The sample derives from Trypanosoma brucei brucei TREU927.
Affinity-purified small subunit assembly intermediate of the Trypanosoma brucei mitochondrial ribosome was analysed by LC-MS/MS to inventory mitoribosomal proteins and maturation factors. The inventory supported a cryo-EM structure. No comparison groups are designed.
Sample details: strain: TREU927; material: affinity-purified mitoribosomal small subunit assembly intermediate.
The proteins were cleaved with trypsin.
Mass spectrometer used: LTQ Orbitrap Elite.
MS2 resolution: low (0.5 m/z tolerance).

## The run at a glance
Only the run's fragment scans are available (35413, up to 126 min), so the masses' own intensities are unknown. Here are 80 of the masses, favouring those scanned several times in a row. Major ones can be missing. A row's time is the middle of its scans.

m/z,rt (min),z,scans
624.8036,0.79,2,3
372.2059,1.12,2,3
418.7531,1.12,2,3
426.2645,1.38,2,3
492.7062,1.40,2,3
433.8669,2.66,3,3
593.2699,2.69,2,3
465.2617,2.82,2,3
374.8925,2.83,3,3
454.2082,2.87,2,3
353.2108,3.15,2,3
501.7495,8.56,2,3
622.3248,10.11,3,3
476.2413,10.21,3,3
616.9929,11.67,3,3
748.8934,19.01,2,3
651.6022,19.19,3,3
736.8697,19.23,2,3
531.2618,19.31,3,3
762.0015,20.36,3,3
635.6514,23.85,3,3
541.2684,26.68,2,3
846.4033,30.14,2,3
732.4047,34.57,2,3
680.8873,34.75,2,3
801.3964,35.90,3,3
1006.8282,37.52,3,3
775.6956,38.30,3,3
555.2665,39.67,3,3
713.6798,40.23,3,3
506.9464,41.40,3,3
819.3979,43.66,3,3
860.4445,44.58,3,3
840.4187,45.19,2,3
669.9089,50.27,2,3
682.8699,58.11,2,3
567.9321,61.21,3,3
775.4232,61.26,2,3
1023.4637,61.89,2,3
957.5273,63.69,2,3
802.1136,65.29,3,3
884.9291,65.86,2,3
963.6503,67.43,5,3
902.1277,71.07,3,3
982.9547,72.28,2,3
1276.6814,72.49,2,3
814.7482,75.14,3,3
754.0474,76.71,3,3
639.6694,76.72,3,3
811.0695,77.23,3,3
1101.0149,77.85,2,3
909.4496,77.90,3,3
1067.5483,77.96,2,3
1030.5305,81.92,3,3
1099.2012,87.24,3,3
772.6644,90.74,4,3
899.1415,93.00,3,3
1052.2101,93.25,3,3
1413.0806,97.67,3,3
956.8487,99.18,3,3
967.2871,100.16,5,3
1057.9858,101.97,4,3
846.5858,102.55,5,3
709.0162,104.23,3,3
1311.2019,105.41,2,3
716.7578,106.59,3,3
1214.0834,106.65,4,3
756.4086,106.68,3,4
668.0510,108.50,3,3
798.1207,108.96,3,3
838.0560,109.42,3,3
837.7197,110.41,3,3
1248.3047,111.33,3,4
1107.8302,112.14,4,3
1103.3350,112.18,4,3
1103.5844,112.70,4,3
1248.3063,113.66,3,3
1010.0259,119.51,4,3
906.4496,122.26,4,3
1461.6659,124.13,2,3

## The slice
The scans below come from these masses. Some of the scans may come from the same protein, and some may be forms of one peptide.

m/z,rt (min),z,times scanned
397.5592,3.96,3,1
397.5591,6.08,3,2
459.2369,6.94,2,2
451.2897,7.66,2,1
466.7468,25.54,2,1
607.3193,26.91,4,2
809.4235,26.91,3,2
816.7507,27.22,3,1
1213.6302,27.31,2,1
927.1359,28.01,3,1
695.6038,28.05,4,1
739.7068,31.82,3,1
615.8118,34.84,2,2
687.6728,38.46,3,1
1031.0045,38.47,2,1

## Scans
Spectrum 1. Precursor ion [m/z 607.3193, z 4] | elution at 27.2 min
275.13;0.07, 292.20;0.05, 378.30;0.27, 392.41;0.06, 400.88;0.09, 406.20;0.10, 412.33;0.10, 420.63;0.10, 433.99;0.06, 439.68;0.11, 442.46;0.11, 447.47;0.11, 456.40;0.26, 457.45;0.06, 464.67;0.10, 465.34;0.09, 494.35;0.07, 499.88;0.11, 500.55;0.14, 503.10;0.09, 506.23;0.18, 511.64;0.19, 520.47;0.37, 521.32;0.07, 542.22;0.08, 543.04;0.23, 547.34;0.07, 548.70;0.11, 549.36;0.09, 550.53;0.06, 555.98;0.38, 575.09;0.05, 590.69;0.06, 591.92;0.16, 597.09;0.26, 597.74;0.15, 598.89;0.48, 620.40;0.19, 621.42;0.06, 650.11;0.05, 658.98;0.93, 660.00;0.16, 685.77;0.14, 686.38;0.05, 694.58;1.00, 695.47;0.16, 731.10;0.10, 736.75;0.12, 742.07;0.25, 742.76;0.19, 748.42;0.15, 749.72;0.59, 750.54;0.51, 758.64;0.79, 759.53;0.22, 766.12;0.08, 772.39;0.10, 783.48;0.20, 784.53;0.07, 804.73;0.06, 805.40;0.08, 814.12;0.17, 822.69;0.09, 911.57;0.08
Peak annotations:
694.58	y12++
658.98	y11++
758.64	y13++
555.98	b10++
520.47	b9++
456.40	b8++
783.48	b7
620.40	b6
506.23	y13+++
412.33	y3
549.36	y4
822.69	y14++
911.57	b8
784.53	b7 isotope
275.13	y2
392.41	b7++
621.42	b6 isotope
Best hit: LAQHGLYQQATPIVDELHHQK (confident)
Protein: Pentacotripeptide-repeat region of PRORP domain-containing protein (Tb03.5L5.360, Q580V1)

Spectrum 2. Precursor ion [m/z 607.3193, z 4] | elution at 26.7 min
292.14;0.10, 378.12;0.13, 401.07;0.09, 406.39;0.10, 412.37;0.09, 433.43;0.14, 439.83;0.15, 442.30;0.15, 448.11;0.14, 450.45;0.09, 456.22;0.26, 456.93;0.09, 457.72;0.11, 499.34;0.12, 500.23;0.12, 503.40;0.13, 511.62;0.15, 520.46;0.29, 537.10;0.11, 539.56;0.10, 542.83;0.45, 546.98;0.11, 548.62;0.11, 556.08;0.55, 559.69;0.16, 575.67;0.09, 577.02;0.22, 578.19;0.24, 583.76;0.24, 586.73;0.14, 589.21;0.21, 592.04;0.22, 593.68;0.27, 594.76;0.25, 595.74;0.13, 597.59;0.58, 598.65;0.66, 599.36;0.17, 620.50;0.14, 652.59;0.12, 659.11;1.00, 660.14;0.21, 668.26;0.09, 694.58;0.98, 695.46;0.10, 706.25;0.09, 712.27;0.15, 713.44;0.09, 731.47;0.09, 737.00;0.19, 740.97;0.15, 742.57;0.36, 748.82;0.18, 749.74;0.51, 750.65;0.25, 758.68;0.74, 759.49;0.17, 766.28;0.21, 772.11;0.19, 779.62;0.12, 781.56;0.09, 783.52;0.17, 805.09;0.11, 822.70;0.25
The same precursor as scan 1. The peaks in common include scan 1's b7, b9++, b10++, y3, y11++, y12++, y13++ and y14++.
Peak annotations:
659.11	y11++
694.58	y12++
758.68	y13++
556.08	b10++
520.46	b9++
822.70	y14++
783.52	b7
412.37	y3
Best hit: LAQHGLYQQATPIVDELHHQK (confident)
Protein: Pentacotripeptide-repeat region of PRORP domain-containing protein (Tb03.5L5.360, Q580V1)

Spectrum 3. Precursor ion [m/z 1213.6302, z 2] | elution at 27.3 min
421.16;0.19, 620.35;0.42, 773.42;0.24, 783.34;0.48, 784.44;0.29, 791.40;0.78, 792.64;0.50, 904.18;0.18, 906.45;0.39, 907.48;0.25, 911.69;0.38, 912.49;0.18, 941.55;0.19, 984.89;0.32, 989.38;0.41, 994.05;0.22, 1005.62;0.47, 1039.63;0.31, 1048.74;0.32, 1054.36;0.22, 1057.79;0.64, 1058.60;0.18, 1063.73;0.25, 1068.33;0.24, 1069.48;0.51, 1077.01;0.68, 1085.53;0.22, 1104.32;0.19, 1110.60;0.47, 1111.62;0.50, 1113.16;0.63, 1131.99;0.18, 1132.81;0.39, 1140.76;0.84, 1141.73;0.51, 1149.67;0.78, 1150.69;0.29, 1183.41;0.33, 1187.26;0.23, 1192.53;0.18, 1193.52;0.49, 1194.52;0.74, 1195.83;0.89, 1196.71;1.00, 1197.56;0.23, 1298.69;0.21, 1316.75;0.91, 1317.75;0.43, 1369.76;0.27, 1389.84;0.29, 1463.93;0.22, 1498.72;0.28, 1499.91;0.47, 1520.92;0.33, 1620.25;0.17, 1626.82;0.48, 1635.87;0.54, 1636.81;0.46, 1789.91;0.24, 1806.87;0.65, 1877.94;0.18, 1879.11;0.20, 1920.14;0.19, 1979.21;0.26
Peak annotations:
1316.75	y11
1140.76	b20++
791.40	y6
1806.87	y15
1057.79	y18++
1635.87	b15
783.34	b7
1005.62	y8
1110.60	b10
1636.81	b15 isotope
1317.75	y11 isotope
620.35	b6
906.45	y7
1520.92	b14
1039.63	b9
784.44	b7 isotope
1498.72	y13-NH3
1369.76	y12-H2O
907.48	y7 isotope
773.42	y6-H2O
1789.91	y15-NH3
1298.69	y11-H2O
1879.11	b17 isotope
1920.14	y16
904.18	y15++
1877.94	b17
Best hit: LAQHGLYQQATPIVDELHHQK (confident)
Protein: Pentacotripeptide-repeat region of PRORP domain-containing protein (Tb03.5L5.360, Q580V1)

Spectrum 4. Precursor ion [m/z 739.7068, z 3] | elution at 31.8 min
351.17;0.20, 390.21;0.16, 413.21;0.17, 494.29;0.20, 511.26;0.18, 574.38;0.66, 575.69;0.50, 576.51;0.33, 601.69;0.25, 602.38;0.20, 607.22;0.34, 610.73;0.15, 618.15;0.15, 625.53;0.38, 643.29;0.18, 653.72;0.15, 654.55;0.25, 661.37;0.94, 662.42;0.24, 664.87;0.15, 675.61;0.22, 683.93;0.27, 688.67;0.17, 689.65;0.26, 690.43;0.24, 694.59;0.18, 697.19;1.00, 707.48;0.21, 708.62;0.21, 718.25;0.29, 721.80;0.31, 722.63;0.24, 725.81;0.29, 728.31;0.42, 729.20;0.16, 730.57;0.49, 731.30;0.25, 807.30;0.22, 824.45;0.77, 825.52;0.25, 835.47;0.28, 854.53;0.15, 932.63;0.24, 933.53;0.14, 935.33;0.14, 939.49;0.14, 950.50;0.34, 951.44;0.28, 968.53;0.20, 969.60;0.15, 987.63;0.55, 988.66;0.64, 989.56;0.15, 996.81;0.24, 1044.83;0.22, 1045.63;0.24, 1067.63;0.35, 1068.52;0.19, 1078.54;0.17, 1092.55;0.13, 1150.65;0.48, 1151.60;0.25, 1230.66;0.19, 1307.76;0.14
Peak annotations:
697.19	y17+++ or b11++
661.37	y6
824.45	y7
574.38	y5
987.63	y8
575.69	y9++
1150.65	y9
625.53	y10++
1067.63	b9
950.50	b8-H2O
718.25	y12++
1151.60	y9 isotope
825.52	y7 isotope
932.63	y15++
662.42	y6 isotope
996.81	y16++
968.53	b8
494.29	y8++
1068.52	b9 isotope
1230.66	b10
969.60	b8 isotope
Best hit: KPQNQWEGVYYYSGITKR (confident)
Protein: Pentacotripeptide-repeat region of PRORP domain-containing protein (Tb03.5L5.360, Q580V1)

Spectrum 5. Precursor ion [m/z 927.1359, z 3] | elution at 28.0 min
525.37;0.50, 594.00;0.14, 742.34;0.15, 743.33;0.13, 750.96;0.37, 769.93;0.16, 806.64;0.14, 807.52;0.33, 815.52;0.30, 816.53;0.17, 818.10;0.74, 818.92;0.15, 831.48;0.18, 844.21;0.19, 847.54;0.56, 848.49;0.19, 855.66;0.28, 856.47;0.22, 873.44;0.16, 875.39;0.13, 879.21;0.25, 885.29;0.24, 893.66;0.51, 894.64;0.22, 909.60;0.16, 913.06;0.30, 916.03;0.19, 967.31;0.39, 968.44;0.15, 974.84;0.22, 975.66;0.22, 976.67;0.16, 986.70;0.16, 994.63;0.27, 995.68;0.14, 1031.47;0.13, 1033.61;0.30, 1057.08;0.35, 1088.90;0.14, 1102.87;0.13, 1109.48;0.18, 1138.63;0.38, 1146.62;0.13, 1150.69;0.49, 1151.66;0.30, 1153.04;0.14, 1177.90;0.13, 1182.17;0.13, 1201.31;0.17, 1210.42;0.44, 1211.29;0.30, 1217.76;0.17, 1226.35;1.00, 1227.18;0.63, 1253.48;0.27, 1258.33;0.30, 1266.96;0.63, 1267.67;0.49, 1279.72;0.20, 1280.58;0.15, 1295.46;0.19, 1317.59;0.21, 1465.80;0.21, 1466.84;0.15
Peak annotations:
1226.35	y20++
818.10	y20+++
1266.96	b21++
847.54	b7
893.66	b15++ or y22+++
1150.69	y10
1210.42	b20++
967.31	y16++
750.96	b12++
807.52	b20+++
1151.66	y10 isotope
815.52	b13++
855.66	y21+++
994.63	y8
1465.80	y12
1317.59	b22++
1279.72	y11
844.21	b14++
848.49	b7 isotope
831.48	y7
1109.48	y18++
1201.31	b20-H2O++
1280.58	y11 isotope
1466.84	y12 isotope
594.00	b10++
995.68	y8 isotope
806.64	b13-H2O++
1177.90	y19++
1031.47	y17++
Best hit: TNLPHRKPQNQWEGVYYYSGITK (confident)
Protein: Pentacotripeptide-repeat region of PRORP domain-containing protein (Tb03.5L5.360, Q580V1)

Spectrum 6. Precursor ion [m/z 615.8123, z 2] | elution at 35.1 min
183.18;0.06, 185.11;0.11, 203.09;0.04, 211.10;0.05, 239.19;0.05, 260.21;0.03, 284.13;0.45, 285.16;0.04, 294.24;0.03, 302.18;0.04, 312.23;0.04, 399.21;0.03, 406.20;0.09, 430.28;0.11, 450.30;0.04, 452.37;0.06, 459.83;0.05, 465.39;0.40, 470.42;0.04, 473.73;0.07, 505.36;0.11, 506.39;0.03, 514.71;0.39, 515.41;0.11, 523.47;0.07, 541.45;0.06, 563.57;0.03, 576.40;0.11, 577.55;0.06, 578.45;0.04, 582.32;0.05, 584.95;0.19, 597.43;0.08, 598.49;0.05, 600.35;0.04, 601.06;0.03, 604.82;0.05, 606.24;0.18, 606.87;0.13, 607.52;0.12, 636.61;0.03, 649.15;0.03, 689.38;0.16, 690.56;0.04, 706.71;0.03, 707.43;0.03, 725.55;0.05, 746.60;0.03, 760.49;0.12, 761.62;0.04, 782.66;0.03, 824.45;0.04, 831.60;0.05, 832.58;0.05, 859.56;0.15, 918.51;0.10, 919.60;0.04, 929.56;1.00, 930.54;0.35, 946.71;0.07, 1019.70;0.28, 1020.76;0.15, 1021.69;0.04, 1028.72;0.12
Peak annotations:
929.56	y7
284.13	b3-H2O
465.39	y7++
514.71	y8++
930.54	y7 isotope
606.87	precursor-H2O++
1028.72	y8
185.11	b2-H2O
582.32	y4
302.18	b3
203.09	b2
399.21	b4
Best hit: TTVPSYYMIR (fairly confident)
Protein: Pentacotripeptide-repeat region of PRORP domain-containing protein (Tb03.5L5.360, Q580V1)

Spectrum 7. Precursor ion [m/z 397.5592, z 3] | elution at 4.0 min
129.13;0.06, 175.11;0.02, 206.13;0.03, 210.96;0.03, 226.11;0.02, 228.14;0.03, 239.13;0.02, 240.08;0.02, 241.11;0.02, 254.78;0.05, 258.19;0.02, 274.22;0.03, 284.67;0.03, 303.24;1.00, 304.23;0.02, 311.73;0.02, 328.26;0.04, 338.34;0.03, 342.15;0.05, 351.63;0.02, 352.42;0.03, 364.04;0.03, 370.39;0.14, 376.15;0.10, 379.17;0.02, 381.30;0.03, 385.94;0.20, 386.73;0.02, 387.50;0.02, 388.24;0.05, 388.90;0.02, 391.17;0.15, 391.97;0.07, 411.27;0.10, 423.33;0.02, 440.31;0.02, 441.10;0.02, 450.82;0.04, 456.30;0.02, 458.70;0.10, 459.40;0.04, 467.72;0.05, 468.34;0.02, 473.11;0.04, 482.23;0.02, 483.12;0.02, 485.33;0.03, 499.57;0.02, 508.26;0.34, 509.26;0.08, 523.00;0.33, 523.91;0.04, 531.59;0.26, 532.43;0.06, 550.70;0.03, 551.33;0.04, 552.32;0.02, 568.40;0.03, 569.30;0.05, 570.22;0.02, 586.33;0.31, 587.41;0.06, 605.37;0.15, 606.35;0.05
Peak annotations:
303.24	y5++
508.26	y4
523.00	y9-H2O++
586.33	b5
531.59	y9++
605.37	y5
391.17	b7++
411.27	y3
509.26	y4 isotope
587.41	b5 isotope
342.15	b6++
467.72	y8++
606.35	y5 isotope
274.22	y2
175.11	y1
Best hit: KQESLPPHVR (confident)
Protein: Pentacotripeptide-repeat region of PRORP domain-containing protein (Tb03.5L5.360, Q580V1)

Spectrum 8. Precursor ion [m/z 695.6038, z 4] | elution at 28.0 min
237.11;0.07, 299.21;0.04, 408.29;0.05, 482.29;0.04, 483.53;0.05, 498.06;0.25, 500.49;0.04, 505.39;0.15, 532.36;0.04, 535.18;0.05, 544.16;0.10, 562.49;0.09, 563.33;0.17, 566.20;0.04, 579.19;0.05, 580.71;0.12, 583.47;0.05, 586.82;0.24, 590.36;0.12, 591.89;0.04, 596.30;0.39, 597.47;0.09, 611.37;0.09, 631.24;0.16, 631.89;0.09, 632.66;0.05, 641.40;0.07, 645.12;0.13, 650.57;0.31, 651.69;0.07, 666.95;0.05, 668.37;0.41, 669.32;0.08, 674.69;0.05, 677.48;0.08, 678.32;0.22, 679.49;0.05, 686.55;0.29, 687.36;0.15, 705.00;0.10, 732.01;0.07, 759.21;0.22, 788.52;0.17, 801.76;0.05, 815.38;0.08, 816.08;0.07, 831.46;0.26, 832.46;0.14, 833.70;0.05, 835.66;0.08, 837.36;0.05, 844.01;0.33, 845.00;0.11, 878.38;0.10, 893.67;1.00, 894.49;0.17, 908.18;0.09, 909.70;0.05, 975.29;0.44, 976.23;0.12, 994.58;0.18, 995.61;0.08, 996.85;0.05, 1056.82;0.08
Same neutral mass as scan 5, at another charge and at about the same time. The peaks in common include that scan's b13++, b14++, y7 and y8.
Peak annotations:
893.67	b15++
975.29	b16++
668.37	y6
596.30	b15+++
844.01	b14++
650.57	b16+++
831.46	y7
498.06	y8++
759.21	b18+++
994.58	y8
563.33	b5
788.52	y13-H2O++ or b19+++
505.39	y5
832.46	y7 isotope
705.00	b17+++
544.16	b13+++
815.38	b13++
995.61	y8 isotope
669.32	y6 isotope
408.29	b4-H2O
Best hit: TNLPHRKPQNQWEGVYYYSGITK (confident)
Protein: Pentacotripeptide-repeat region of PRORP domain-containing protein (Tb03.5L5.360, Q580V1)

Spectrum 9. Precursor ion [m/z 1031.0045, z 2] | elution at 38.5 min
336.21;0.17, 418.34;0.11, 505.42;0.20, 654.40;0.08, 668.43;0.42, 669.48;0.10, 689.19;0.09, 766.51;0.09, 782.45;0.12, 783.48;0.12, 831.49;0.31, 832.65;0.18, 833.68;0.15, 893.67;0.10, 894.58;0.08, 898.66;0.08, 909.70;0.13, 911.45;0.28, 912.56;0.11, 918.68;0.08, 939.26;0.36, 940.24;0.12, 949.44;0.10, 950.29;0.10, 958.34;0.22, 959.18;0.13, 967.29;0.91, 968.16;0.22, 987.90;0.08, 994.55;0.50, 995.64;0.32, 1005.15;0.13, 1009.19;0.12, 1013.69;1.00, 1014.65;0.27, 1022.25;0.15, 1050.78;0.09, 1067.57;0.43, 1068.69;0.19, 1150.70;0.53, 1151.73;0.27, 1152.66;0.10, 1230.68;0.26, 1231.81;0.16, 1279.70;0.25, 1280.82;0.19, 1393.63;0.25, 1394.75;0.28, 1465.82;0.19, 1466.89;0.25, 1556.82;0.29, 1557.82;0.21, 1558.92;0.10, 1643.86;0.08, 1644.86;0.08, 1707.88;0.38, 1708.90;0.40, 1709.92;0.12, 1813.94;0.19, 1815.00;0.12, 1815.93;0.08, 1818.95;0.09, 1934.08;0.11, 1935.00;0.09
Compared with scan 4, the neutral mass is about 156.10 Da lighter. Shared peaks include that scan's b9 and b10. Moved by the same mass: that scan's y5 to 418.34 (y4 here), y6 to 505.42 (y5 here), y7 to 668.43 (y6 here), y8 to 831.49 (y7 here), y9 to 994.55 (y8 here).
Peak annotations:
967.29	y16++
1150.70	y10
994.55	y8
1067.57	b9
668.43	y6
1708.90	y14 isotope
1707.88	y14
995.64	y8 isotope
831.49	y7
1556.82	b12
911.45	b7
1151.73	y10 isotope
1230.68	b10
1279.70	y11
1393.63	b11
1557.82	b12 isotope
505.42	y5
1280.82	y11 isotope
1465.82	y12
1068.69	b9 isotope
1813.94	b15
832.65	y7 isotope
336.21	b3-H2O
1231.81	b10 isotope
1022.25	precursor-H2O++
1815.00	b15 isotope
782.45	b6
418.34	y4
912.56	b7 isotope
669.48	y6 isotope
1818.95	y15-NH3
918.68	y15++
1644.86	b13 isotope
1643.86	b13
Best hit: KPQNQWEGVYYYSGITK (confident)
Protein: Pentacotripeptide-repeat region of PRORP domain-containing protein (Tb03.5L5.360, Q580V1)

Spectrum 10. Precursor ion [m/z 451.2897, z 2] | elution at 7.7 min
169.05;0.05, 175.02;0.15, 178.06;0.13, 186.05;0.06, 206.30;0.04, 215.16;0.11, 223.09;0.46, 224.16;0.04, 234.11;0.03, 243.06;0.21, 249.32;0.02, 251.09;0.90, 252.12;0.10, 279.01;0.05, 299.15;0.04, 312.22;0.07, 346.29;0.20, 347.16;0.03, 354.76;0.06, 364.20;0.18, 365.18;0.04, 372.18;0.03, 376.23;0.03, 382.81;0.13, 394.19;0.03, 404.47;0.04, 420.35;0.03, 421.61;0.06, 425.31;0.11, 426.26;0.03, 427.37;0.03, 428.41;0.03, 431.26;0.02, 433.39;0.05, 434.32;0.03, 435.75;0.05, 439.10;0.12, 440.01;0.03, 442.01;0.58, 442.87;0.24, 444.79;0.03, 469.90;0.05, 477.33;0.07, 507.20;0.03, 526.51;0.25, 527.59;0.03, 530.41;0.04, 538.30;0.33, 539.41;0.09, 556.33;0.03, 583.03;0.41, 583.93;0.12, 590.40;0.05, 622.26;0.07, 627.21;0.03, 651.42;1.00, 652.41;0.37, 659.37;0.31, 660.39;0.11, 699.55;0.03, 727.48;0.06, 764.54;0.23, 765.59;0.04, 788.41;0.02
Peak annotations:
651.42	y5
251.09	b2
442.01	precursor-H2O++
223.09	a2
652.41	y5 isotope
538.30	y4
764.54	y6
346.29	b3-H2O
364.20	b3
175.02	y1
382.81	y6++
425.31	y3
539.41	y4 isotope
312.22	y2
477.33	b4
727.48	b6
590.40	b5
365.18	b3 isotope
765.59	y6 isotope
426.26	y3 isotope
Best hit: HLILLHR (confident)
Protein: Pentacotripeptide-repeat region of PRORP domain-containing protein (Tb03.5L5.360, Q580V1)

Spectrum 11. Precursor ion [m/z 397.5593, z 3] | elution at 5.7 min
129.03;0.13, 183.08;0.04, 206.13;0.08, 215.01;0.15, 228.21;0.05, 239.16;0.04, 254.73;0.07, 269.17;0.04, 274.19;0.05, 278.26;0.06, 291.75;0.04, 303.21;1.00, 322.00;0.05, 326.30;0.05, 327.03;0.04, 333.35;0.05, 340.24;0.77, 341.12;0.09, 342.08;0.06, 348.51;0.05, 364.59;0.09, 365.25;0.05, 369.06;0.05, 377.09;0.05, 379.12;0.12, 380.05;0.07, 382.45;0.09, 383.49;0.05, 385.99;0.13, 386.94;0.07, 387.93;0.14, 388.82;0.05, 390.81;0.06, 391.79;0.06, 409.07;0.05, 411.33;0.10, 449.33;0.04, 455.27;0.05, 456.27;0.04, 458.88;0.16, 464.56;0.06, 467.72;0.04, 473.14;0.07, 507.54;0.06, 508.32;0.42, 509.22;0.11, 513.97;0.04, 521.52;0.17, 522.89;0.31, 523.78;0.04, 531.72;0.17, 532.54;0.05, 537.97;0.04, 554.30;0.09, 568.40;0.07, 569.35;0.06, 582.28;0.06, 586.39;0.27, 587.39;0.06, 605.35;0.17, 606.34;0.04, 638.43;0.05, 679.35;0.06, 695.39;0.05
Same precursor as scan 7, but 2 min later. Shared peaks include that scan's b5, y2, y3, y4, y5, y5++ and y9++.
Peak annotations:
303.21	y5++
508.32	y4
522.89	y9-H2O++
586.39	b5
531.72	y9++
605.35	y5
129.03	b2++
385.99	b3
509.22	y4 isotope
411.33	y3
473.14	b4
587.39	b5 isotope
274.19	y2
606.34	y5 isotope
Best hit: KQESLPPHVR (confident)
Protein: Pentacotripeptide-repeat region of PRORP domain-containing protein (Tb03.5L5.360, Q580V1)

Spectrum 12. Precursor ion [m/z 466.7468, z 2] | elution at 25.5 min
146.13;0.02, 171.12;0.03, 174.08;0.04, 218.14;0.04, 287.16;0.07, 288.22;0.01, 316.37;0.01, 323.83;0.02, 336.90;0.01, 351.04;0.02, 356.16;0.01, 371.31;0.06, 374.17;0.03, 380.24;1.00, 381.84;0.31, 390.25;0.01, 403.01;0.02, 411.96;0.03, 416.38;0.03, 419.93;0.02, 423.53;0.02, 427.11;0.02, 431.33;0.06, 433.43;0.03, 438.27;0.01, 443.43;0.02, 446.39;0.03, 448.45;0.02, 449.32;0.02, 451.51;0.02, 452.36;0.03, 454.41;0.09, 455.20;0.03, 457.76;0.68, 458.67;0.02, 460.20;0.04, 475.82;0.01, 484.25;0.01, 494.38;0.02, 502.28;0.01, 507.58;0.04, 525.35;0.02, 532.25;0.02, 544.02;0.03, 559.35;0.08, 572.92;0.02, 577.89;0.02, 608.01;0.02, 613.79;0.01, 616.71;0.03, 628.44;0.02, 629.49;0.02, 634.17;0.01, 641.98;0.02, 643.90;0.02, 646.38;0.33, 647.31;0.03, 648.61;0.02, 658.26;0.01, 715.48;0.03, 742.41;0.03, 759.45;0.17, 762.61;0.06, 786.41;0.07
Peak annotations:
380.24	y7++
457.76	precursor-H2O++
646.38	y6
759.45	y7
559.35	y5
287.16	b2
786.41	b7
431.33	y4
174.08	b1
218.14	y2
715.48	b6
742.41	y7-NH3
647.31	y6 isotope
374.17	b3
Best hit: (ac)-MLSQNVAK (confident)
Protein: Pentacotripeptide-repeat region of PRORP domain-containing protein (Tb03.5L5.360, Q580V1)

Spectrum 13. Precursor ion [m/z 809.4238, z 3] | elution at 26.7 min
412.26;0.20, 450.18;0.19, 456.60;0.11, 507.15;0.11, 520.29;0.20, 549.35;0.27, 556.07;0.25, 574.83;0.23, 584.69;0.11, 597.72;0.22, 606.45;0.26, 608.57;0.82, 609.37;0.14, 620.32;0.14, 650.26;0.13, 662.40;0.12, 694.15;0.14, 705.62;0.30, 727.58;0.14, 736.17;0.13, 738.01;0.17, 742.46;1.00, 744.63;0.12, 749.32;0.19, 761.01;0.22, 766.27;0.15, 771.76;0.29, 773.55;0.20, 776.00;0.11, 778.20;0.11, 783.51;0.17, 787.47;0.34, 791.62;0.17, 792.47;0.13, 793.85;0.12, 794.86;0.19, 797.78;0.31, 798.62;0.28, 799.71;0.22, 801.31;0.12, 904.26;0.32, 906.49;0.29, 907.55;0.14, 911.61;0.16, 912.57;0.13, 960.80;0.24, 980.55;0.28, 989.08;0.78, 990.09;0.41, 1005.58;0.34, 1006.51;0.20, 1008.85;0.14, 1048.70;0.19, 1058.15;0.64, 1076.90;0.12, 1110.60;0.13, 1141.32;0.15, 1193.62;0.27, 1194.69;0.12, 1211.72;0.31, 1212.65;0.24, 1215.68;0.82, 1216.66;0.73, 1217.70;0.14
Same neutral mass as scan 1, in a different charge state. Shared peaks include scan 1's b6, b7, b8, b9++, b10++, y3 and y4.
Peak annotations:
608.57	y10++
1215.68	y10
989.08	y17++
1216.66	y10 isotope
1005.58	y8
904.26	y15++
1211.72	b11
906.49	y7
549.35	y4
1193.62	b11-H2O
606.45	b11++
556.07	b10++
1212.65	b11 isotope
960.80	y16++
761.01	b14++ or b20+++
412.26	y3
1006.51	y8 isotope
520.29	b9++
783.51	b7
911.61	b8
620.32	b6
907.55	y7 isotope
1110.60	b10
662.40	y5
1076.90	b19++
1194.69	b11-H2O isotope
Best hit: LAQHGLYQQATPIVDELHHQK (confident)
Protein: Pentacotripeptide-repeat region of PRORP domain-containing protein (Tb03.5L5.360, Q580V1)

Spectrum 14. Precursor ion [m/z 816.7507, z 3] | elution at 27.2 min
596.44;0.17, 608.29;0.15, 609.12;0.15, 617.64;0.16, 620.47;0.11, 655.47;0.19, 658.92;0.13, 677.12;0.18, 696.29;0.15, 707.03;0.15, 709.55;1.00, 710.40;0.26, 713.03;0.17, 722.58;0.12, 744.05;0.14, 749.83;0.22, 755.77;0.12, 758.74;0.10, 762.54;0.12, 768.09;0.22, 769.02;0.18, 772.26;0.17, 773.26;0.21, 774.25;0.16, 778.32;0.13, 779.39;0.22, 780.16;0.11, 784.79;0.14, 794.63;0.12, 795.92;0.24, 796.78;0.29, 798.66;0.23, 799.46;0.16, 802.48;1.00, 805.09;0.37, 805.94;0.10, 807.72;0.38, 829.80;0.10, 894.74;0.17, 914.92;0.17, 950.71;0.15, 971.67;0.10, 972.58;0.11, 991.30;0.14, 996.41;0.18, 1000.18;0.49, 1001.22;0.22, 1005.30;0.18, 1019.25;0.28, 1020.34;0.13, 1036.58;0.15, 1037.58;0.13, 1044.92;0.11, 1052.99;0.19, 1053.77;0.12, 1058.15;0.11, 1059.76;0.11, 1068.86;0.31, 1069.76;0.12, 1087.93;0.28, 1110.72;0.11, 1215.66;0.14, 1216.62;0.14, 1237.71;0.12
Peak annotations: -
Best hit: no reliable match

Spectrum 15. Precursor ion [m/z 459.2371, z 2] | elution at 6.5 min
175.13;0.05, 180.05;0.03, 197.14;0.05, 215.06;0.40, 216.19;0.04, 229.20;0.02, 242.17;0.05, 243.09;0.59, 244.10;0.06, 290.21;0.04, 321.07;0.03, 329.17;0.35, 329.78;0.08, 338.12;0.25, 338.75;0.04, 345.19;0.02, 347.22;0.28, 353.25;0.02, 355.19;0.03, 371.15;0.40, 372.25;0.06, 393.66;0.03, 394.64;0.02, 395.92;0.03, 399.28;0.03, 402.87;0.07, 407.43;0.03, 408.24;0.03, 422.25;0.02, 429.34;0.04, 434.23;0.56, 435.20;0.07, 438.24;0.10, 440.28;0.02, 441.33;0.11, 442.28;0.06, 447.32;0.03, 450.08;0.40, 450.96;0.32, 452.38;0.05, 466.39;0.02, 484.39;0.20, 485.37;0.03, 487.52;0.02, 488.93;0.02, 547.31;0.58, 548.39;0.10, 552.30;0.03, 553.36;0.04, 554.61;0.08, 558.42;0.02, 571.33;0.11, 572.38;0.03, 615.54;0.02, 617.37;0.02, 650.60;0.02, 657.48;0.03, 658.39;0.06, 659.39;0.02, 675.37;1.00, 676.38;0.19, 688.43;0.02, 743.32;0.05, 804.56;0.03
Peak annotations:
675.37	y6
243.09	b2
547.31	y5
434.23	y4
450.08	precursor-H2O++
215.06	a2
371.15	b3
329.17	y3-H2O or y6-H2O++
347.22	y3
338.12	y6++
484.39	b4
676.38	y6 isotope
571.33	b5
548.39	y5 isotope
435.20	y4 isotope
658.39	y6-NH3
372.25	b3 isotope
743.32	b7
175.13	y1
553.36	b5-H2O
290.21	y2
485.37	b4 isotope
572.38	b5 isotope
659.39	y6-NH3 isotope
353.25	b3-H2O
Best hit: LEQLSGDR (confident)
Protein: Pentacotripeptide-repeat region of PRORP domain-containing protein (Tb03.5L5.360, Q580V1)

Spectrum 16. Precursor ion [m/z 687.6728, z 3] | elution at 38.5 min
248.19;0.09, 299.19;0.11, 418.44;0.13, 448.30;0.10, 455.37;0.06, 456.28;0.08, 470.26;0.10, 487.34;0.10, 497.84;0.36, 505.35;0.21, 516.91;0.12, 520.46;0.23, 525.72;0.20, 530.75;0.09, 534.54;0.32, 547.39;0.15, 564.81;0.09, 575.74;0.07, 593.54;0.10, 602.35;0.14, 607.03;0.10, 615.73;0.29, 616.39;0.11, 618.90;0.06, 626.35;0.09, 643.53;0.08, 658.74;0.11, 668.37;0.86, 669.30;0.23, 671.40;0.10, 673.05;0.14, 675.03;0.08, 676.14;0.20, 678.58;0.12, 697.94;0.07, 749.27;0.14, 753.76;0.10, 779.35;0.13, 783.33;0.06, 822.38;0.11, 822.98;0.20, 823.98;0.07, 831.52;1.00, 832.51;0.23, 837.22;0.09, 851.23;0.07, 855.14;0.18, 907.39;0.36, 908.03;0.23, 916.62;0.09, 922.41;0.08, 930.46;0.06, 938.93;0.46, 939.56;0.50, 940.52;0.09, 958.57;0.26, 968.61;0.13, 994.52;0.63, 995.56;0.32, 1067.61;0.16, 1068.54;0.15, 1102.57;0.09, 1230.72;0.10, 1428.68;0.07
The same neutral mass as scan 9, in a different charge state and at about the same time. Recurring here: scan 9's b9, b10, y4, y5, y6, y7 and y8.
Peak annotations:
831.52	y7
668.37	y6
994.52	y8
497.84	y8++
907.39	b15++
534.54	b9++
995.56	y8 isotope
615.73	b10++
832.51	y7 isotope
669.30	y6 isotope
505.35	y5
1067.61	b9
547.39	y9++
779.35	b12++
968.61	b8
418.44	y4
822.38	b13++
1230.72	b10
487.34	y5-H2O
607.03	b10-H2O++
248.19	y2
456.28	b7++
851.23	b14++
575.74	y10++
Best hit: KPQNQWEGVYYYSGITK (confident)
Protein: Pentacotripeptide-repeat region of PRORP domain-containing protein (Tb03.5L5.360, Q580V1)

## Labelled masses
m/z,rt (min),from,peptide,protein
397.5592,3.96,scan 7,KQESLPPHVR,Tb03.5L5.360
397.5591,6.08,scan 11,KQESLPPHVR,Tb03.5L5.360
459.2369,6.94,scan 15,LEQLSGDR,Tb03.5L5.360
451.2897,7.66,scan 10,HLILLHR,Tb03.5L5.360
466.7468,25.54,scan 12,(ac)-MLSQNVAK,Tb03.5L5.360
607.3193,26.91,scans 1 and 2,LAQHGLYQQATPIVDELHHQK,Tb03.5L5.360
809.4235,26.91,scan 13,LAQHGLYQQATPIVDELHHQK,Tb03.5L5.360
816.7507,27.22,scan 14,unlabelled,-
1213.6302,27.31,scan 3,LAQHGLYQQATPIVDELHHQK,Tb03.5L5.360
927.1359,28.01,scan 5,TNLPHRKPQNQWEGVYYYSGITK,Tb03.5L5.360
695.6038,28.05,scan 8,TNLPHRKPQNQWEGVYYYSGITK,Tb03.5L5.360
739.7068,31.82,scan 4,KPQNQWEGVYYYSGITKR,Tb03.5L5.360
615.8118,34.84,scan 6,TTVPSYYMIR,Tb03.5L5.360
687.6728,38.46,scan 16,KPQNQWEGVYYYSGITK,Tb03.5L5.360
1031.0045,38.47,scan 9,KPQNQWEGVYYYSGITK,Tb03.5L5.360

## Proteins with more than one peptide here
- Scans 1, 2, 3, 4, 5, 6, 7, 8, 9, 10, 11, 12, 13, 15 and 16: 9 peptides of Pentacotripeptide-repeat region of PRORP domain-containing protein (Tb03.5L5.360, Q580V1). These scans cover residues 1-42, 45-51, 73-90 and 97-117 of its 581 residues.